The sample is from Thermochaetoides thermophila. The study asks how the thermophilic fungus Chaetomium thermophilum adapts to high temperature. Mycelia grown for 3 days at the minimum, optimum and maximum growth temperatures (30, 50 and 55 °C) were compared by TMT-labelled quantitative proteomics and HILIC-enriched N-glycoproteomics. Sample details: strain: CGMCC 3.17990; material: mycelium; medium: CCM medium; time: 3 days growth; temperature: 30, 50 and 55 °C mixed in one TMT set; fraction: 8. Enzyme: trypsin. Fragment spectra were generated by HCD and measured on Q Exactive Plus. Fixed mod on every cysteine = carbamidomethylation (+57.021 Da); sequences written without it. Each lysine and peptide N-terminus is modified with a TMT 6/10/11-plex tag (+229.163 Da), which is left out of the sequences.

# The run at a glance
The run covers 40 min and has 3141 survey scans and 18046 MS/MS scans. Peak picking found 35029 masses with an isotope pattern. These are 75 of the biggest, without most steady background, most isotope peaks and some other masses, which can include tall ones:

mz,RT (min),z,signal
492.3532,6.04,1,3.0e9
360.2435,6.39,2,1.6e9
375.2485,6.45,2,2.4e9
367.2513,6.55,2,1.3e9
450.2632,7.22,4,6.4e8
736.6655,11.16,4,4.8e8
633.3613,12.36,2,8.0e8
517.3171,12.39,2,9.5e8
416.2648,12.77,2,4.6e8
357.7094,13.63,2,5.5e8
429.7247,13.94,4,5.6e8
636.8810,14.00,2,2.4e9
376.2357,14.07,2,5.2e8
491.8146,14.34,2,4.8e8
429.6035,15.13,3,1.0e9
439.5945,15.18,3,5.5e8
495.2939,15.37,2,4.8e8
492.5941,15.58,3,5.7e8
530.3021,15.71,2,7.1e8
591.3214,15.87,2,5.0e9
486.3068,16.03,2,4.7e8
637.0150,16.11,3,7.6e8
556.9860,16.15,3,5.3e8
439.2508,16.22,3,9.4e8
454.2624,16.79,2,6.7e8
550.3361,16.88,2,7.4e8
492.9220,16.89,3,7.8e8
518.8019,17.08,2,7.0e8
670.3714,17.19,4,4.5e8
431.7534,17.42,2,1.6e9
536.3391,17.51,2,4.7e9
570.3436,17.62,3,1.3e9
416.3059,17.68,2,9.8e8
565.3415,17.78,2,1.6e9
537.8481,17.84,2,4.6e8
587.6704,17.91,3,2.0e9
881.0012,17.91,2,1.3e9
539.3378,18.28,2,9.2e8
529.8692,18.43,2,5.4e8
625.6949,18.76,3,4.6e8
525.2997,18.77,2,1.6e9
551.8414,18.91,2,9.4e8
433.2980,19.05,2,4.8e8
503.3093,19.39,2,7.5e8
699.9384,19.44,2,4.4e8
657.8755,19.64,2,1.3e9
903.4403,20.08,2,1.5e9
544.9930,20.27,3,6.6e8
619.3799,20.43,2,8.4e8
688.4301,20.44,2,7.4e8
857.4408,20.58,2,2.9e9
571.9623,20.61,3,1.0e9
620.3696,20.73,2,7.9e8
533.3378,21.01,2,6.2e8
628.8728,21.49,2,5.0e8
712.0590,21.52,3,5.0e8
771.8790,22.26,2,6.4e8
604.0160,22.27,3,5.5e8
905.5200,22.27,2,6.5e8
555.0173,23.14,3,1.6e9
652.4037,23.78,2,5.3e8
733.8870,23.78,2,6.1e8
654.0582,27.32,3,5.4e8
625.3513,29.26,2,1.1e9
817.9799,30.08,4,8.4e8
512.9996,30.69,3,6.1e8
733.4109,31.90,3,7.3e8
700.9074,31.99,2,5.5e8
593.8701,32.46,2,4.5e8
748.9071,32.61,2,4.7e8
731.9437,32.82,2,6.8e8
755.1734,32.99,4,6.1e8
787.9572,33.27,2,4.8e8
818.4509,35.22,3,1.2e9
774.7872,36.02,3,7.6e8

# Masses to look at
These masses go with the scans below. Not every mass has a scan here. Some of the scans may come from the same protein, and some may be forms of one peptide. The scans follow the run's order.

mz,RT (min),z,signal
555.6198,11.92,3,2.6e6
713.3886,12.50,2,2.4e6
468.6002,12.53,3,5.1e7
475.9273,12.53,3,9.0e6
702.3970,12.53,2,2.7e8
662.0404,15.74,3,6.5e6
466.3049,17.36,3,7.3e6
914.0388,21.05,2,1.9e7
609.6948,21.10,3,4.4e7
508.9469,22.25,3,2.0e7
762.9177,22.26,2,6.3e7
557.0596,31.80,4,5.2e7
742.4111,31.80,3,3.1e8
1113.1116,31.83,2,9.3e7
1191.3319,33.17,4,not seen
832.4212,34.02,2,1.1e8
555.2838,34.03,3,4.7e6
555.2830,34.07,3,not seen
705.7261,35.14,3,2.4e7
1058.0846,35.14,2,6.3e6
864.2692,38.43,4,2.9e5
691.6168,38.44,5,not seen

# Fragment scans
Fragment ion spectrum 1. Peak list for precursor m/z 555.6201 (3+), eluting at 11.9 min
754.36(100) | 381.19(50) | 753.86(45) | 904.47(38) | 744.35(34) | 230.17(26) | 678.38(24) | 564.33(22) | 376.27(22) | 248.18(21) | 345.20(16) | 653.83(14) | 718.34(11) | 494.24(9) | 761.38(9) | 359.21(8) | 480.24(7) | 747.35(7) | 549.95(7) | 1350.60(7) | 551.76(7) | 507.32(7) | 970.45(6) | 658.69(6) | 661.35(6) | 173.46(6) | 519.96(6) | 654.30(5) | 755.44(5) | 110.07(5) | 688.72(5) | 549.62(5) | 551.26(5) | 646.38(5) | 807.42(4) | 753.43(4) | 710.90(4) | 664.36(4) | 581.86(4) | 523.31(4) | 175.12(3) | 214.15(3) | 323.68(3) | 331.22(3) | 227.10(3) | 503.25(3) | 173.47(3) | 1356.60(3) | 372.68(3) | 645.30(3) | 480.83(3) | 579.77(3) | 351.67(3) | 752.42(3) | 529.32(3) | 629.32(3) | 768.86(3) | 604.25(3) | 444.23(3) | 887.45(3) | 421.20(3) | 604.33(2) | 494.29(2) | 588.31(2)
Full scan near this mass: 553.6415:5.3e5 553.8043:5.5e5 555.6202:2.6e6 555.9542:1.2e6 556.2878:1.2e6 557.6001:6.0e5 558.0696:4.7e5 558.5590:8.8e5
Explained peaks:
b4(2+)	381.19
y6	904.47
b4-17	744.35
intact tag	230.17
y4	678.38
y3	564.33
y1	376.27
y9(2+)	653.83
b6(2+)	494.24
b4	761.38
b1	359.21
parent-17(3+)	549.95
y2	507.32
b6-17	970.45
y4-17	661.35
parent-18(3+)	549.62
b7(2+)	551.26
y5	807.42
b3(2+)	323.68
a1	331.22
internal PE	227.10
b4-17(2+)	372.68
b9(2+)	645.30
b8(2+)	579.77
b3-17	629.32
y6-17(2+)	444.23
y6-17	887.45
b5-17(2+)	421.20
y8(2+)	588.31
Proposed peptide: EMRDPENGMK (confidence 99%)

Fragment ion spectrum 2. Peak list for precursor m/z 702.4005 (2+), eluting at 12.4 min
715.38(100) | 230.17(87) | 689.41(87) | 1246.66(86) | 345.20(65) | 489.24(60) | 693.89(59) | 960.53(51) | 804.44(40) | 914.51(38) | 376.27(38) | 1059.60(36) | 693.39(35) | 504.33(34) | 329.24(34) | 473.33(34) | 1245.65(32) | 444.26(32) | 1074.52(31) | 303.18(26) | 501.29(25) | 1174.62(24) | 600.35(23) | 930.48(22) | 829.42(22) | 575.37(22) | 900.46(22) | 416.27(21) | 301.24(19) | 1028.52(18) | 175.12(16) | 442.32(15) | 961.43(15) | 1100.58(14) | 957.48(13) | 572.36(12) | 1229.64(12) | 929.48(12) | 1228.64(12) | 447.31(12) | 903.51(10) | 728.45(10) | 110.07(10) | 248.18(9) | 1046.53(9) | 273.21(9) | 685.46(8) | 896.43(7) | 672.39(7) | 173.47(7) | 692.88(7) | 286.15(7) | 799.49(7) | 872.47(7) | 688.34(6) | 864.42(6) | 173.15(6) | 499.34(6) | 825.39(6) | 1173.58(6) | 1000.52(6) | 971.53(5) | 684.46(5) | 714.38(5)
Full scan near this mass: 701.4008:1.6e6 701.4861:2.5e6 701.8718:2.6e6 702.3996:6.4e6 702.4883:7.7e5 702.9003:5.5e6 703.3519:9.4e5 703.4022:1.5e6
Explained peaks:
b5	715.38
intact tag	230.17
y5	689.41
b1	345.20
parent-17(2+)	693.89
y8	960.53
y6	804.44
y1	376.27
y9	1059.60
parent-18(2+)	693.39
y3	504.33
b2	444.26
b3	501.29
b4	600.35
b6	829.42
y4	575.37
b7	900.46
a2	416.27
b9	1028.52
b8	957.48
a4	572.36
y2	447.31
y7	903.51
y5-17	672.39
a7	872.47
a9	1000.52
Proposed peptide: DVGVDNAGAK (confidence 90%)

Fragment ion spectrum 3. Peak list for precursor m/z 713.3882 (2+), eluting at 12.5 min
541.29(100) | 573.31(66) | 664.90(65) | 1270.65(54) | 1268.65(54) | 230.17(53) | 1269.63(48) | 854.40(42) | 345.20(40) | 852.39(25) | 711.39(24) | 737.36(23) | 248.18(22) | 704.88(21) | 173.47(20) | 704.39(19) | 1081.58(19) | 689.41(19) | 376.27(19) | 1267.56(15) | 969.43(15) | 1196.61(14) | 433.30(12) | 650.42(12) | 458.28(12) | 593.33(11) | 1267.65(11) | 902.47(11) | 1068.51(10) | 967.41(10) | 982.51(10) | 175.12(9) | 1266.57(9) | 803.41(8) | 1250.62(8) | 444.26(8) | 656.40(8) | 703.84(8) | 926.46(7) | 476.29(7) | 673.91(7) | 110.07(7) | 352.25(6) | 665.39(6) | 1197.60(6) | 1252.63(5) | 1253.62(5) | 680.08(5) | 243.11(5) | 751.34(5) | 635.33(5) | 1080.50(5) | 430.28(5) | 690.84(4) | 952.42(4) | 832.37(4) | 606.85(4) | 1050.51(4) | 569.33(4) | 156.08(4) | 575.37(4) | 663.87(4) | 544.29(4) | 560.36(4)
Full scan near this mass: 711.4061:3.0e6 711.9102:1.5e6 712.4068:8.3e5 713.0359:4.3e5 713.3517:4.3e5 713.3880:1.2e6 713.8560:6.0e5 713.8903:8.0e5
Relative to scan 2, the neutral mass is about 21.98 Da heavier. The peaks in common include scan 2's b1, b2, y1, y4 and y5. Shifted by that mass: that scan's b5 to 737.36, b9 to 1050.51, y8 to 982.51, y9 to 1081.58.
Explained peaks:
y9(2+)	541.29
intact tag	230.17
b1	345.20
b5	737.36
parent-17(2+)	704.88
parent-18(2+)	704.39
y9	1081.58
y5	689.41
y1	376.27
y8	982.51
b2	444.26
internal NAG	243.11
y2-17	430.28
b9	1050.51
y4	575.37
Proposed peptide: DVGVDNAGAK + a sodium ion in place of a proton (+21.982 Da) (site open) (confidence 90%)

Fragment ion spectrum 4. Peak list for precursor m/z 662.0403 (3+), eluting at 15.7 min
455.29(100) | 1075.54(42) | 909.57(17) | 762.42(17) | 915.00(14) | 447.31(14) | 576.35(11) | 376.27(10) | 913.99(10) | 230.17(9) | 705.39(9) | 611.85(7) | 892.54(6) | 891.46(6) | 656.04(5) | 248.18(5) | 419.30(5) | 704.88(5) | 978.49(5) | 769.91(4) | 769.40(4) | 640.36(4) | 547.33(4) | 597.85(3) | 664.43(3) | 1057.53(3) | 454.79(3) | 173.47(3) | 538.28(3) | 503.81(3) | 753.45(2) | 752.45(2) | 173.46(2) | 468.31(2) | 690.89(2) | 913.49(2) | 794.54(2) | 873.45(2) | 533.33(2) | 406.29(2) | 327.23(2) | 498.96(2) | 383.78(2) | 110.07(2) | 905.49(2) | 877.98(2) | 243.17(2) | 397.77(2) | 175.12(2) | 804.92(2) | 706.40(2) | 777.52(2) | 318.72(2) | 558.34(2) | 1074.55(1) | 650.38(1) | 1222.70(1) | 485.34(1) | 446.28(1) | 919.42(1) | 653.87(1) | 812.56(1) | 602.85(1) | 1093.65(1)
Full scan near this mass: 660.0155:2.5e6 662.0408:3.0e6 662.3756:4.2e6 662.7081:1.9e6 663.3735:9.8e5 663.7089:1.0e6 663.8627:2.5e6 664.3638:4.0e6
Explained peaks:
b6(2+)	455.29
y8	1075.54
b6	909.57
y5	762.42
y2	447.31
y3	576.35
y1	376.27
intact tag	230.17
y4	705.39
b9(2+)	611.85
b6-17	892.54
y6	891.46
parent-18(3+)	656.04
b11(2+)	704.88
y7	978.49
b12(2+) iso1	769.91
b12(2+)	769.40
b10(2+)	640.36
b8(2+)	547.33
b4-17	664.43
y8-18	1057.53
y8(2+)	538.28
b7(2+)	503.81
b2-17	468.31
b5	794.54
y6-18	873.45
b2(2+)	243.17
b5(2+)	397.77
b13(2+)	804.92
b5-17	777.52
y3-18	558.34
b9	1222.70
b2	485.34
b6-18(2+)	446.28
b9-18(2+)	602.85
b8	1093.65
Proposed peptide: VRPVLDPSEGEEAK (confidence 99%)

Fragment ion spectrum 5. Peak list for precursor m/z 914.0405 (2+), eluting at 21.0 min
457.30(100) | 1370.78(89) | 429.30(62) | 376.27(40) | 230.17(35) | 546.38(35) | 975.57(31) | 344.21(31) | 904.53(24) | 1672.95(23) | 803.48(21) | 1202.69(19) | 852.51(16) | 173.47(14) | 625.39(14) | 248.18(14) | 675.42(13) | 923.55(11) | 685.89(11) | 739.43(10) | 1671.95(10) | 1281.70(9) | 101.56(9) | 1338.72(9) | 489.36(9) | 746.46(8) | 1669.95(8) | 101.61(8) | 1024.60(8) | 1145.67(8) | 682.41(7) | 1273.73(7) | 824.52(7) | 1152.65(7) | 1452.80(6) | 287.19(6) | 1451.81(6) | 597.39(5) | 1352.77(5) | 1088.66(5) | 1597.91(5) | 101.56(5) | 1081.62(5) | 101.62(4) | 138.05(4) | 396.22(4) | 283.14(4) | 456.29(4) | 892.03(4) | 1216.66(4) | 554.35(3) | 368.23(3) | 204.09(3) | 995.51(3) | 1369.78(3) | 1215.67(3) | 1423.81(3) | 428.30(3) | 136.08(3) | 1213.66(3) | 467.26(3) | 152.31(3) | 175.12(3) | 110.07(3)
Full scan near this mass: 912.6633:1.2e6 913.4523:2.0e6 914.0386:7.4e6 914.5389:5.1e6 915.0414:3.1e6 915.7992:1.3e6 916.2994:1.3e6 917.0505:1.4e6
Explained peaks:
b3	457.30
y13	1370.78
a3	429.30
y1	376.27
intact tag	230.17
y3	546.38
y8	975.57
b2	344.21
y7	904.53
y6	803.48
y11	1202.69
b8	852.51
b5	625.39
y4	675.42
b9	923.55
y13(2+)	685.89
b7	739.43
b13	1281.70
b14	1338.72
y2	489.36
y5	746.46
b10	1024.60
y10	1145.67
b6	682.41
y12	1273.73
a8	824.52
b12	1152.65
b1	287.19
b15	1451.81
a5	597.39
y13-18	1352.77
y9	1088.66
b11	1081.62
internal PAGGI	396.22
internal PAGG	283.14
b4	554.35
a15	1423.81
internal PAGGIA	467.26
Proposed peptide: GGIPAGGIATGAEGIK (confidence 99%)

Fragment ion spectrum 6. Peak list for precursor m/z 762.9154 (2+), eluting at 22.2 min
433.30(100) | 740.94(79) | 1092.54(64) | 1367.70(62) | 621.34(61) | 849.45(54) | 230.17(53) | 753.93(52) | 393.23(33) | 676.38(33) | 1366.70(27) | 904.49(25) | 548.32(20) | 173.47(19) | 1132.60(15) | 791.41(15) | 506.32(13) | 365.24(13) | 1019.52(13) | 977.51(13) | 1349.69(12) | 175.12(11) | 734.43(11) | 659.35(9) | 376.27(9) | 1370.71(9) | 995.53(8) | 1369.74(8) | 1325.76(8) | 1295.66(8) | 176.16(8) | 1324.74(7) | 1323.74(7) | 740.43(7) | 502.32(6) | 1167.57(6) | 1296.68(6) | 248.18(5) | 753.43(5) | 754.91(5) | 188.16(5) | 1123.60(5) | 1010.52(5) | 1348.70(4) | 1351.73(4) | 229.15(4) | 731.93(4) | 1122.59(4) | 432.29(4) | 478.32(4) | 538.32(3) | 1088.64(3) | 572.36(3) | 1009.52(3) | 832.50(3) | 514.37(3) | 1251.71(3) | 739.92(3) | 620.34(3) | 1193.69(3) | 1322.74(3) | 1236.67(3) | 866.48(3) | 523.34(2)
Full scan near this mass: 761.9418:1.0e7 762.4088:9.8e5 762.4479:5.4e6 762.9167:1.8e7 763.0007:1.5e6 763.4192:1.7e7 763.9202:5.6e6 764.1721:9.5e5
Explained peaks:
y2	433.30
b7	1092.54
b3	621.34
b5	849.45
intact tag	230.17
b1	393.23
y4	676.38
y6	904.49
y3	548.32
y8	1132.60
y5	791.41
b2	506.32
a1	365.24
y7	1019.52
b6	977.51
b4	734.43
y4-17	659.35
y1	376.27
a2	478.32
Proposed peptide: YLDLDQN(+0.98)GK (confidence 99%)

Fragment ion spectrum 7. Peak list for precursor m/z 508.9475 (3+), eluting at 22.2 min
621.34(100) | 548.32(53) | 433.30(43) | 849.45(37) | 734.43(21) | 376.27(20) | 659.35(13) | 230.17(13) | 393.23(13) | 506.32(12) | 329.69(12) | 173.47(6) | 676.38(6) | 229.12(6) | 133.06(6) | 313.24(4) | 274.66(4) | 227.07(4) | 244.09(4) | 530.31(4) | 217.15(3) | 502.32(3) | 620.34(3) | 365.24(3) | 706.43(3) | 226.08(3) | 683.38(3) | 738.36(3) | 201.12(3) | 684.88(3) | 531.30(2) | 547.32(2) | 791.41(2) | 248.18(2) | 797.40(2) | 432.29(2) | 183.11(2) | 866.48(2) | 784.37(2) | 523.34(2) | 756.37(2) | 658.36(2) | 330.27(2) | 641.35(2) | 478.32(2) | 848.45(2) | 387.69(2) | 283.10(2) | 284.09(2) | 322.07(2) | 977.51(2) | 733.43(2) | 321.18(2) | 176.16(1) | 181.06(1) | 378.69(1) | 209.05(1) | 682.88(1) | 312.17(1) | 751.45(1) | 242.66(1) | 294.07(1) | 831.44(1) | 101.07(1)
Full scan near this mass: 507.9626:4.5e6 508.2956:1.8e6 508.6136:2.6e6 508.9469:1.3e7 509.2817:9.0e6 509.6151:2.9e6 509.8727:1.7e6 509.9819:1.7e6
The same neutral mass as scan 6, in a different charge state and at about the same time. The peaks in common include scan 6's b4, b5, b6, y1, y2, y3, y4 and y5.
Explained peaks:
b3	621.34
y3	548.32
y2	433.30
b5	849.45
b4	734.43
y1	376.27
y4-17	659.35
intact tag	230.17
b1	393.23
b2	506.32
y4	676.38
internal LD	229.12
y3(2+)	274.66
internal DQ	244.09
y3-18	530.31
y2(2+)	217.15
a1	365.24
a4	706.43
internal LD-28	201.12
y3-17	531.30
y5	791.41
a2	478.32
y5-17(2+)	387.69
b6	977.51
b5-18	831.44
immonium Q	101.07
Proposed peptide: YLDLDQN(+0.98)GK (confidence 99%)

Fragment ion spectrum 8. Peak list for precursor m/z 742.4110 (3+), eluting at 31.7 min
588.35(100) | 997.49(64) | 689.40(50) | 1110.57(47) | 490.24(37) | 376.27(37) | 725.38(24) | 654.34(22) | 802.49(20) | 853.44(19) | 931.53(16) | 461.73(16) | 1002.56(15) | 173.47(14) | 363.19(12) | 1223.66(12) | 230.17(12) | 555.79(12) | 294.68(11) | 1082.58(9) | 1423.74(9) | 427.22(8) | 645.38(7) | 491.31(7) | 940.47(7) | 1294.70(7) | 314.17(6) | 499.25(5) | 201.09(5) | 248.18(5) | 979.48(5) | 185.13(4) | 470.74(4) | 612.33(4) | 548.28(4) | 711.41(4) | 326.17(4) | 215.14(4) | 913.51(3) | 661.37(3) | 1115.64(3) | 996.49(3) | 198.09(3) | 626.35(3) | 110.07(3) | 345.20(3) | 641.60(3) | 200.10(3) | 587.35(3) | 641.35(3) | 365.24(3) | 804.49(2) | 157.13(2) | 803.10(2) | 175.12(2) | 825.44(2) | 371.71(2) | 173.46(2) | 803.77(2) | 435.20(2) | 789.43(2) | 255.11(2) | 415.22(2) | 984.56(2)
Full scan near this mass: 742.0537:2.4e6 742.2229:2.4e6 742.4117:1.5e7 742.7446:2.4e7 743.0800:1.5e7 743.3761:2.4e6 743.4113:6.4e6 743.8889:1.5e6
Explained peaks:
y3	588.35
b8	997.49
y4	689.40
b9	1110.57
y1	376.27
b5	725.38
b4	654.34
y5	802.49
b6	853.44
y6	931.53
y7	1002.56
b10	1223.66
intact tag	230.17
y3(2+)	294.68
a9	1082.58
b12	1423.74
y2	491.31
b7	940.47
b11	1294.70
internal LAE	314.17
internal AE	201.09
b8-18	979.48
internal LA	185.13
internal IT	215.14
y6-18	913.51
y8	1115.64
a4	626.35
y4(2+)	345.20
internal AQ	200.10
internal LA-28	157.13
a6	825.44
internal AEIT	415.22
y7-18	984.56
Proposed peptide: FGGYAQSGLLAEITPDK (confidence 99%)

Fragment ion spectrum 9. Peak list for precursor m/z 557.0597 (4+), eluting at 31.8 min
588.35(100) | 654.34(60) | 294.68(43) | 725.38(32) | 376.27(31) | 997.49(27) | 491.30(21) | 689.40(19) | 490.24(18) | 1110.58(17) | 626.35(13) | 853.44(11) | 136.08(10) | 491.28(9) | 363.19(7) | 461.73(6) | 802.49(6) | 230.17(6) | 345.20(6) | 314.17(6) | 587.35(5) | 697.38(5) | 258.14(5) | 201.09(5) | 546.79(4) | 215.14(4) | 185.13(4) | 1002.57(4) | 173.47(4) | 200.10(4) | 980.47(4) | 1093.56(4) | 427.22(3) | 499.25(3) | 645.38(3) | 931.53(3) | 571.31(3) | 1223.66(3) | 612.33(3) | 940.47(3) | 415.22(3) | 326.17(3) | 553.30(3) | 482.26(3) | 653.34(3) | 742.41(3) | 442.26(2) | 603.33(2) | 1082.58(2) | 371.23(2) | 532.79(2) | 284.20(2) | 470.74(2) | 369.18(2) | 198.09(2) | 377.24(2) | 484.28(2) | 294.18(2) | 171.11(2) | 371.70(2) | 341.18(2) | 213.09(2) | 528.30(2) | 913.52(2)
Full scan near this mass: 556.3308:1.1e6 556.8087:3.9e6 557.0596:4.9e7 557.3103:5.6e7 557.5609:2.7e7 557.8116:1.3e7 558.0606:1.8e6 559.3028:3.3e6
The same neutral mass as scan 8, in a different charge state and at about the same time. Shared peaks include that scan's y2, y3, y3(2+), y4, y4(2+), y5, y6 and y7.
Explained peaks:
y3	588.35
b4	654.34
y3(2+)	294.68
b5	725.38
y1	376.27
b8	997.49
y2	491.30
y4	689.40
b9	1110.58
a4	626.35
b6	853.44
immonium Y	136.08
b3	491.28
y5	802.49
intact tag	230.17
y4(2+)	345.20
internal LAE	314.17
a5	697.38
internal SGL	258.14
internal AE	201.09
internal IT	215.14
internal LA	185.13
y7	1002.57
internal AQ	200.10
b8-17	980.47
b9-17	1093.56
y6	931.53
b10	1223.66
b7	940.47
internal AEIT	415.22
y12-17(2+)	742.41
a9	1082.58
internal SGLL	371.23
internal GLL	284.20
b1	377.24
internal GL	171.11
internal PD	213.09
y6-18	913.52
Proposed peptide: FGGYAQSGLLAEITPDK (confidence 99%)

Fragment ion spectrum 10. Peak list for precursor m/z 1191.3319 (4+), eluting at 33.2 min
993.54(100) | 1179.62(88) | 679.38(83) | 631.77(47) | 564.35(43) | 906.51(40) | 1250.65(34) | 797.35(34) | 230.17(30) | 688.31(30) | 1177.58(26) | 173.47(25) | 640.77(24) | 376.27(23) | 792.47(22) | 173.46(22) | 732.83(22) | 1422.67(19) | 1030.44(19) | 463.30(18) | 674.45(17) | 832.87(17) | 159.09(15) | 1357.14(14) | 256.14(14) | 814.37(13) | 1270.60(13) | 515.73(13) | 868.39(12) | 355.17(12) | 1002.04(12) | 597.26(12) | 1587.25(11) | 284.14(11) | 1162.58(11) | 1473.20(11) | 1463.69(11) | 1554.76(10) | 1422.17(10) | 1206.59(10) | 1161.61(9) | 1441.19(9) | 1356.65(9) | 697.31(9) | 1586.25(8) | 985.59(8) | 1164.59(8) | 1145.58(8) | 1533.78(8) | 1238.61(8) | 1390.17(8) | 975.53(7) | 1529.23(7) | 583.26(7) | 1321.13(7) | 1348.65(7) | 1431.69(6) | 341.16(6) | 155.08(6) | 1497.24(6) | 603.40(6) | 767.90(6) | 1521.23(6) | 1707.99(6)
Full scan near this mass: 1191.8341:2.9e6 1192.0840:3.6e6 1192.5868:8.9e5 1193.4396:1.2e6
Explained peaks:
y7	993.54
y8	1179.62
y4	679.38
b9-18(2+)	631.77
y3	564.35
y6	906.51
y9	1250.65
b12(2+)	797.35
intact tag	230.17
b10-18(2+)	688.31
b17(2+)	1177.58
b9(2+)	640.77
y1	376.27
y5	792.47
b11(2+)	732.83
b22(2+) iso1	1422.67
b7	1030.44
y2	463.30
b13(2+)	832.87
immonium W	159.09
internal PW-28	256.14
b5	814.37
b19(2+)	1270.60
b7(2+)	515.73
b14(2+)	868.39
internal PWA	355.17
b8(2+)	597.26
internal PW	284.14
y8-17	1162.58
b23-18(2+)	1463.69
b22(2+)	1422.17
y8-18	1161.61
b21(2+)	1356.65
b10(2+)	697.31
b25(2+)	1586.25
y11	1533.78
y7-18	975.53
b24(2+)	1529.23
b20(2+)	1321.13
internal GPW	341.16
internal GP	155.08
Proposed peptide: HM(+15.99)NADTDYSIAEAAFNKGETAMTINGPWAWSNIDTSK picked at isotope +1 (confidence 90%) / HM(+15.99)NADTDYSIAEAAFNKGETAMTIN(+0.98)GPWAWSNIDTSK (confidence 10%)
The 1 Da shift has two readings: isotope or deamidation.

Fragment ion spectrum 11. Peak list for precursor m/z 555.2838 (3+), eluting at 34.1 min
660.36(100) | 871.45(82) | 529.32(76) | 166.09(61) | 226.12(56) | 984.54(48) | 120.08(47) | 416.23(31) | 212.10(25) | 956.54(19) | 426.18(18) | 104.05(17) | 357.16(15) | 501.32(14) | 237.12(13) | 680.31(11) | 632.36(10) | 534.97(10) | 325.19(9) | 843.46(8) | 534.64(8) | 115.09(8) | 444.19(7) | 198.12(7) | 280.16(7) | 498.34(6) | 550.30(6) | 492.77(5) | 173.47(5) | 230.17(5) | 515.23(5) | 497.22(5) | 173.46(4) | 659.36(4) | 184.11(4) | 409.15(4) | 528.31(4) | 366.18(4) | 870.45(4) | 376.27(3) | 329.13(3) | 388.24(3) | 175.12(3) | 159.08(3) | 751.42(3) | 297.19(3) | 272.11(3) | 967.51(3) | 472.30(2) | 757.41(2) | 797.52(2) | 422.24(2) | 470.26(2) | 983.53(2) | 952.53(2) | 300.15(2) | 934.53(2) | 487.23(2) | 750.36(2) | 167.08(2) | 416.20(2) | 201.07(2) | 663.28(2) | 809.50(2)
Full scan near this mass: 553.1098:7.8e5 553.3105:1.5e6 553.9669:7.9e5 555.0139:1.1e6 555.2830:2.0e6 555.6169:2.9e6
Explained peaks:
b4	660.36
b6	871.45
b3	529.32
y1	166.09
internal PQ	226.12
b7	984.54
immonium F	120.08
b2	416.23
internal PN	212.10
a7	956.54
immonium M	104.05
internal PQM	357.16
a3	501.32
y2	237.12
y6	680.31
a4	632.36
internal PNI	325.19
a6	843.46
internal PQMS	444.19
internal PQ-28	198.12
internal PNIPQ	550.30
intact tag	230.17
internal PQMSA	515.23
internal PN-28	184.11
a2	388.24
internal SA	159.08
b7-17	967.51
b5	757.41
internal PNIP	422.24
y6-17	663.28
Proposed peptide: GEIMPNIPQMSAF (confidence 99%)

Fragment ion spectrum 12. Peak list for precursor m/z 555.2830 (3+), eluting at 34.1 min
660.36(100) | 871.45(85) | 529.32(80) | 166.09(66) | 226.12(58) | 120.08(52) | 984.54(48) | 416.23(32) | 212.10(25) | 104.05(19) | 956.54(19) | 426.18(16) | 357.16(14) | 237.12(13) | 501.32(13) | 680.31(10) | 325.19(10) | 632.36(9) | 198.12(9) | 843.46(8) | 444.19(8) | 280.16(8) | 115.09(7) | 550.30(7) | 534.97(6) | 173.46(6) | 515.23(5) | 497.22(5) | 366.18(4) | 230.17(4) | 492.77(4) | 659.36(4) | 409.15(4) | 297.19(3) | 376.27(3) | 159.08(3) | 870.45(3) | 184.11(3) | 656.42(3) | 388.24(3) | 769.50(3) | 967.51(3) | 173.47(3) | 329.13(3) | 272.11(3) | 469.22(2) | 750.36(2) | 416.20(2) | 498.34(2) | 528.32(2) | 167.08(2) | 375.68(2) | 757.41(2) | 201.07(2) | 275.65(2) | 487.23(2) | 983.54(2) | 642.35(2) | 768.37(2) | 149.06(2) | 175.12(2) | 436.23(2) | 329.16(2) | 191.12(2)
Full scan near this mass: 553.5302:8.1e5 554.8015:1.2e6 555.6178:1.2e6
Same precursor as scan 11 and at about the same time. Recurring here: scan 11's b3, b4, b5, b6, b7, y1, y2 and y6.
Explained peaks:
b4	660.36
b6	871.45
b3	529.32
y1	166.09
internal PQ	226.12
immonium F	120.08
b7	984.54
b2	416.23
internal PN	212.10
immonium M	104.05
a7	956.54
internal PQM	357.16
y2	237.12
a3	501.32
y6	680.31
internal PNI	325.19
a4	632.36
internal PQ-28	198.12
a6	843.46
internal PQMS	444.19
internal PNIPQ	550.30
internal PQMSA	515.23
intact tag	230.17
internal SA	159.08
internal PN-28	184.11
a2	388.24
b7-17	967.51
b5	757.41
b4-18	642.35
Proposed peptide: GEIMPNIPQMSAF (confidence 99%)

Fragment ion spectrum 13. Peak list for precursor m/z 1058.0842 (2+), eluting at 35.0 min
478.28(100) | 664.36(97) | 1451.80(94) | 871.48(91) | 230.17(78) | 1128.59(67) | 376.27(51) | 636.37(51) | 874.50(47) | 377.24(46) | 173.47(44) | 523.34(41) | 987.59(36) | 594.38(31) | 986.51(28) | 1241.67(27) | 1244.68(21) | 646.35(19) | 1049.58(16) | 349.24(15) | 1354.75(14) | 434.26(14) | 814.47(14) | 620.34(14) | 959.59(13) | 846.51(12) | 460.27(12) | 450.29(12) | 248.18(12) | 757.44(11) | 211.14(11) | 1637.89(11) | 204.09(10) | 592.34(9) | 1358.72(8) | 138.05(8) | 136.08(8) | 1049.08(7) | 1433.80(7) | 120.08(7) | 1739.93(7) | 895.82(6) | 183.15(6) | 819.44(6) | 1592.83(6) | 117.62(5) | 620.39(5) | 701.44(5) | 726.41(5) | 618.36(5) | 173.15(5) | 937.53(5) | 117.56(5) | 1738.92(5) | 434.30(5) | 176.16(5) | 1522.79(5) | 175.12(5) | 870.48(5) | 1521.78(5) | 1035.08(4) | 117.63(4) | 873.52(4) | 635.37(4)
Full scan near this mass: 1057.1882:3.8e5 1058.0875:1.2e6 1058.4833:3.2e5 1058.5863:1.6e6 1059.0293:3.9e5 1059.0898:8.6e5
Explained peaks:
b2	478.28
b3	664.36
y12	1451.80
y6	871.48
intact tag	230.17
y9	1128.59
y1	376.27
a3	636.37
b5	874.50
b1	377.24
y2	523.34
b6	987.59
y3	594.38
y7	986.51
y10	1241.67
b9	1244.68
b3-18	646.35
parent-17(2+)	1049.58
a1	349.24
y11	1354.75
y5	814.47
a6	959.59
a5	846.51
b2-18	460.27
a2	450.29
y4	757.44
internal PL	211.14
y13	1637.89
b11	1358.72
immonium Y	136.08
parent-18(2+)	1049.08
y12-18	1433.80
immonium F	120.08
y14 iso1	1739.93
internal PL-28	183.15
y13(2+)	819.44
b13	1592.83
y12(2+)	726.41
y14	1738.92
b12 iso1	1522.79
b12	1521.78
Proposed peptide: FTWPLIAADGGYAFK (confidence 99%)

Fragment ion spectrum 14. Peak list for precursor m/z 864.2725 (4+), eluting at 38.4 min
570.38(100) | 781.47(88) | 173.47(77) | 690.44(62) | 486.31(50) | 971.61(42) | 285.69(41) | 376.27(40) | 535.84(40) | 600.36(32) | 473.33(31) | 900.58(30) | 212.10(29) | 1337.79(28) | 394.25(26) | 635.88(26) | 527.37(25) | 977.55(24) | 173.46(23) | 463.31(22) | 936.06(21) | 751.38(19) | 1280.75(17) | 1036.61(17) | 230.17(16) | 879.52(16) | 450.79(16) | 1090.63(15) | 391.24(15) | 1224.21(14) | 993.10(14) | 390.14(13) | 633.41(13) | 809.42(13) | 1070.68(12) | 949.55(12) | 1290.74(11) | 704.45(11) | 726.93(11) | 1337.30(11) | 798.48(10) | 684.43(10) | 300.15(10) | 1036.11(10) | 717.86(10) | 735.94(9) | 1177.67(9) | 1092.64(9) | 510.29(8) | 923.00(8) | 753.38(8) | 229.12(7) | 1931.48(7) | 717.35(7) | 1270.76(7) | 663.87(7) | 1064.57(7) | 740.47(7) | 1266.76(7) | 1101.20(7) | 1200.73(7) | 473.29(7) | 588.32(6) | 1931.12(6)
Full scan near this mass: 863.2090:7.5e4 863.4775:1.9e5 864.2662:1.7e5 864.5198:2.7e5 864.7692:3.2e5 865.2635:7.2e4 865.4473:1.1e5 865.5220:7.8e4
Explained peaks:
y3	570.38
y5	781.47
b4	690.44
b7	971.61
y3(2+)	285.69
y1	376.27
y2	473.33
b6	900.58
internal PN	212.10
b20(2+) iso1	1337.79
b3	527.37
y12(2+)	936.06
internal YN(+0.98)KD	751.38
b19(2+)	1280.75
y14(2+) iso1	1036.61
intact tag	230.17
y11(2+)	879.52
y5(2+)	391.24
b18(2+)	1224.21
b8	1070.68
b20(2+)	1337.30
y4	684.43
internal AVE	300.15
y14(2+)	1036.11
y15(2+)	1092.64
internal PIAVE	510.29
internal VE	229.12
b10	1270.76
y9(2+)	740.47
internal N(+0.98)K	473.29
internal N(+0.98)KD	588.32
Proposed peptide: LIAYPIAVEALSLIYN(+0.98)KDLLPNPPK (confidence 98%)

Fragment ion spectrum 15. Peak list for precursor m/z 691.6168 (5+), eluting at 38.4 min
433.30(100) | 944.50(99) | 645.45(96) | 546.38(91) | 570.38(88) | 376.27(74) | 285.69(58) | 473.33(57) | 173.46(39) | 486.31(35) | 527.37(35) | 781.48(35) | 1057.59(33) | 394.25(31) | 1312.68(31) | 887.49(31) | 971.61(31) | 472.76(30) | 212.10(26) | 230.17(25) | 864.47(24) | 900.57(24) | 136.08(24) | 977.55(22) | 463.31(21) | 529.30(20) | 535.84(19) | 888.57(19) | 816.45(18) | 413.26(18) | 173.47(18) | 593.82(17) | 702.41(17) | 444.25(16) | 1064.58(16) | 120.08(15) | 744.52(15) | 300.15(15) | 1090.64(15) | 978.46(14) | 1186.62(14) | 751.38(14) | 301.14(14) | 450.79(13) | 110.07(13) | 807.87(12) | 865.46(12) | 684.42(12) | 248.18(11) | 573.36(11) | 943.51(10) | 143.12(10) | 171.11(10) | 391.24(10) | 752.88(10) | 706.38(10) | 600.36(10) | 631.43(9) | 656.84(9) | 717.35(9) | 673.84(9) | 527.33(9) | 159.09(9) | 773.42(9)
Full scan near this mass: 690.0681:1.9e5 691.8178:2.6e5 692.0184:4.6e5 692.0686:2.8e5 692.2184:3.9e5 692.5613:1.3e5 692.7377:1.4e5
Same neutral mass as scan 14, in a different charge state and at about the same time. Recurring here: that scan's b7, y1, y2, y3, y3(2+), y4, y5 and y5(2+).
Explained peaks:
y3	570.38
y1	376.27
y3(2+)	285.69
y2	473.33
b3	527.37
y5	781.48
b7	971.61
intact tag	230.17
b6	900.57
immonium Y	136.08
internal AVE	300.15
internal YN(+0.98)KD	751.38
y4	684.42
y5(2+)	391.24
Proposed peptide: LIAYPIAVEALSLIYN(+0.98)KDLLPNPPK (confidence 55%) / LIAYPIAVEALSLIYNKDLLPNPPK picked at isotope +1 (confidence 35%)
The 1 Da shift has two readings: isotope or deamidation.

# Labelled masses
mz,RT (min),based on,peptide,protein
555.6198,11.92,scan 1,EMRDPENGMK,Glutamine synthetase (G0RZQ2)
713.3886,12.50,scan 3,"DVGVDNAGAK plus a sodium ion in place of a proton (+21.982 Da), site not determined",malE
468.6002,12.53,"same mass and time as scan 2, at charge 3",DVGVDNAGAK,malE
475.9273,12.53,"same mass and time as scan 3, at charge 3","DVGVDNAGAK, carrying a sodium ion in place of a proton (+21.982 Da) at an undetermined site",malE
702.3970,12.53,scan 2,DVGVDNAGAK,malE
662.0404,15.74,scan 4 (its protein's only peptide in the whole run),VRPVLDPSEGEEAK,Kinesin-like protein (G0SH24) (rests on one peptide)
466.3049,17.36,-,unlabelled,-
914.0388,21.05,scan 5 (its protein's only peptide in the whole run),GGIPAGGIATGAEGIK,Peptide hydrolase (G0S7N9) (rests on one peptide)
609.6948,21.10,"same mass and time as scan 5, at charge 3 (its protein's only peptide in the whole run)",GGIPAGGIATGAEGIK,Peptide hydrolase (G0S7N9) (rests on one peptide)
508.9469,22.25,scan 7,YLDLDQN(+0.98)GK,Glutamine synthetase (G0RZQ2)
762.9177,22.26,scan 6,YLDLDQN(+0.98)GK,Glutamine synthetase (G0RZQ2)
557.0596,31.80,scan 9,FGGYAQSGLLAEITPDK,malE
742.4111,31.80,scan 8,FGGYAQSGLLAEITPDK,malE
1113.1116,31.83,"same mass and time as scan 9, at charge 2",FGGYAQSGLLAEITPDK,malE
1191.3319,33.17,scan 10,HM(+15.99)NADTDYSIAEAAFNKGETAMTINGPWAWSNIDTSK picked at isotope +1,malE
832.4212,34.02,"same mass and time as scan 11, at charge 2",GEIMPNIPQMSAF,malE
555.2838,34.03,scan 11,GEIMPNIPQMSAF,malE
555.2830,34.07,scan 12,GEIMPNIPQMSAF,malE
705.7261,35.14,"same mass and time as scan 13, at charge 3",FTWPLIAADGGYAFK,malE
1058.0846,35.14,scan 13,FTWPLIAADGGYAFK,malE
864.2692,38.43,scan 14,LIAYPIAVEALSLIYN(+0.98)KDLLPNPPK,malE
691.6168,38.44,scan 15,LIAYPIAVEALSLIYN(+0.98)KDLLPNPPK (uncertain),malE

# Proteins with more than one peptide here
- Scans 1, 6 and 7: 2 peptides of Glutamine synthetase (CTHT_0003770, G0RZQ2, Chaetomium thermophilum). These scans cover residues 16-24 and 260-269 of its 360 residues.
- Scans 2, 3, 8, 9, 10, 11, 12, 13, 14 and 15: 6 peptides of Maltose/maltodextrin-binding periplasmic protein (malE, P0AEX9, Escherichia coli). These scans cover residues 93-109, 129-153, 182-196, 206-215, 229-265 and 353-365 of its 396 residues.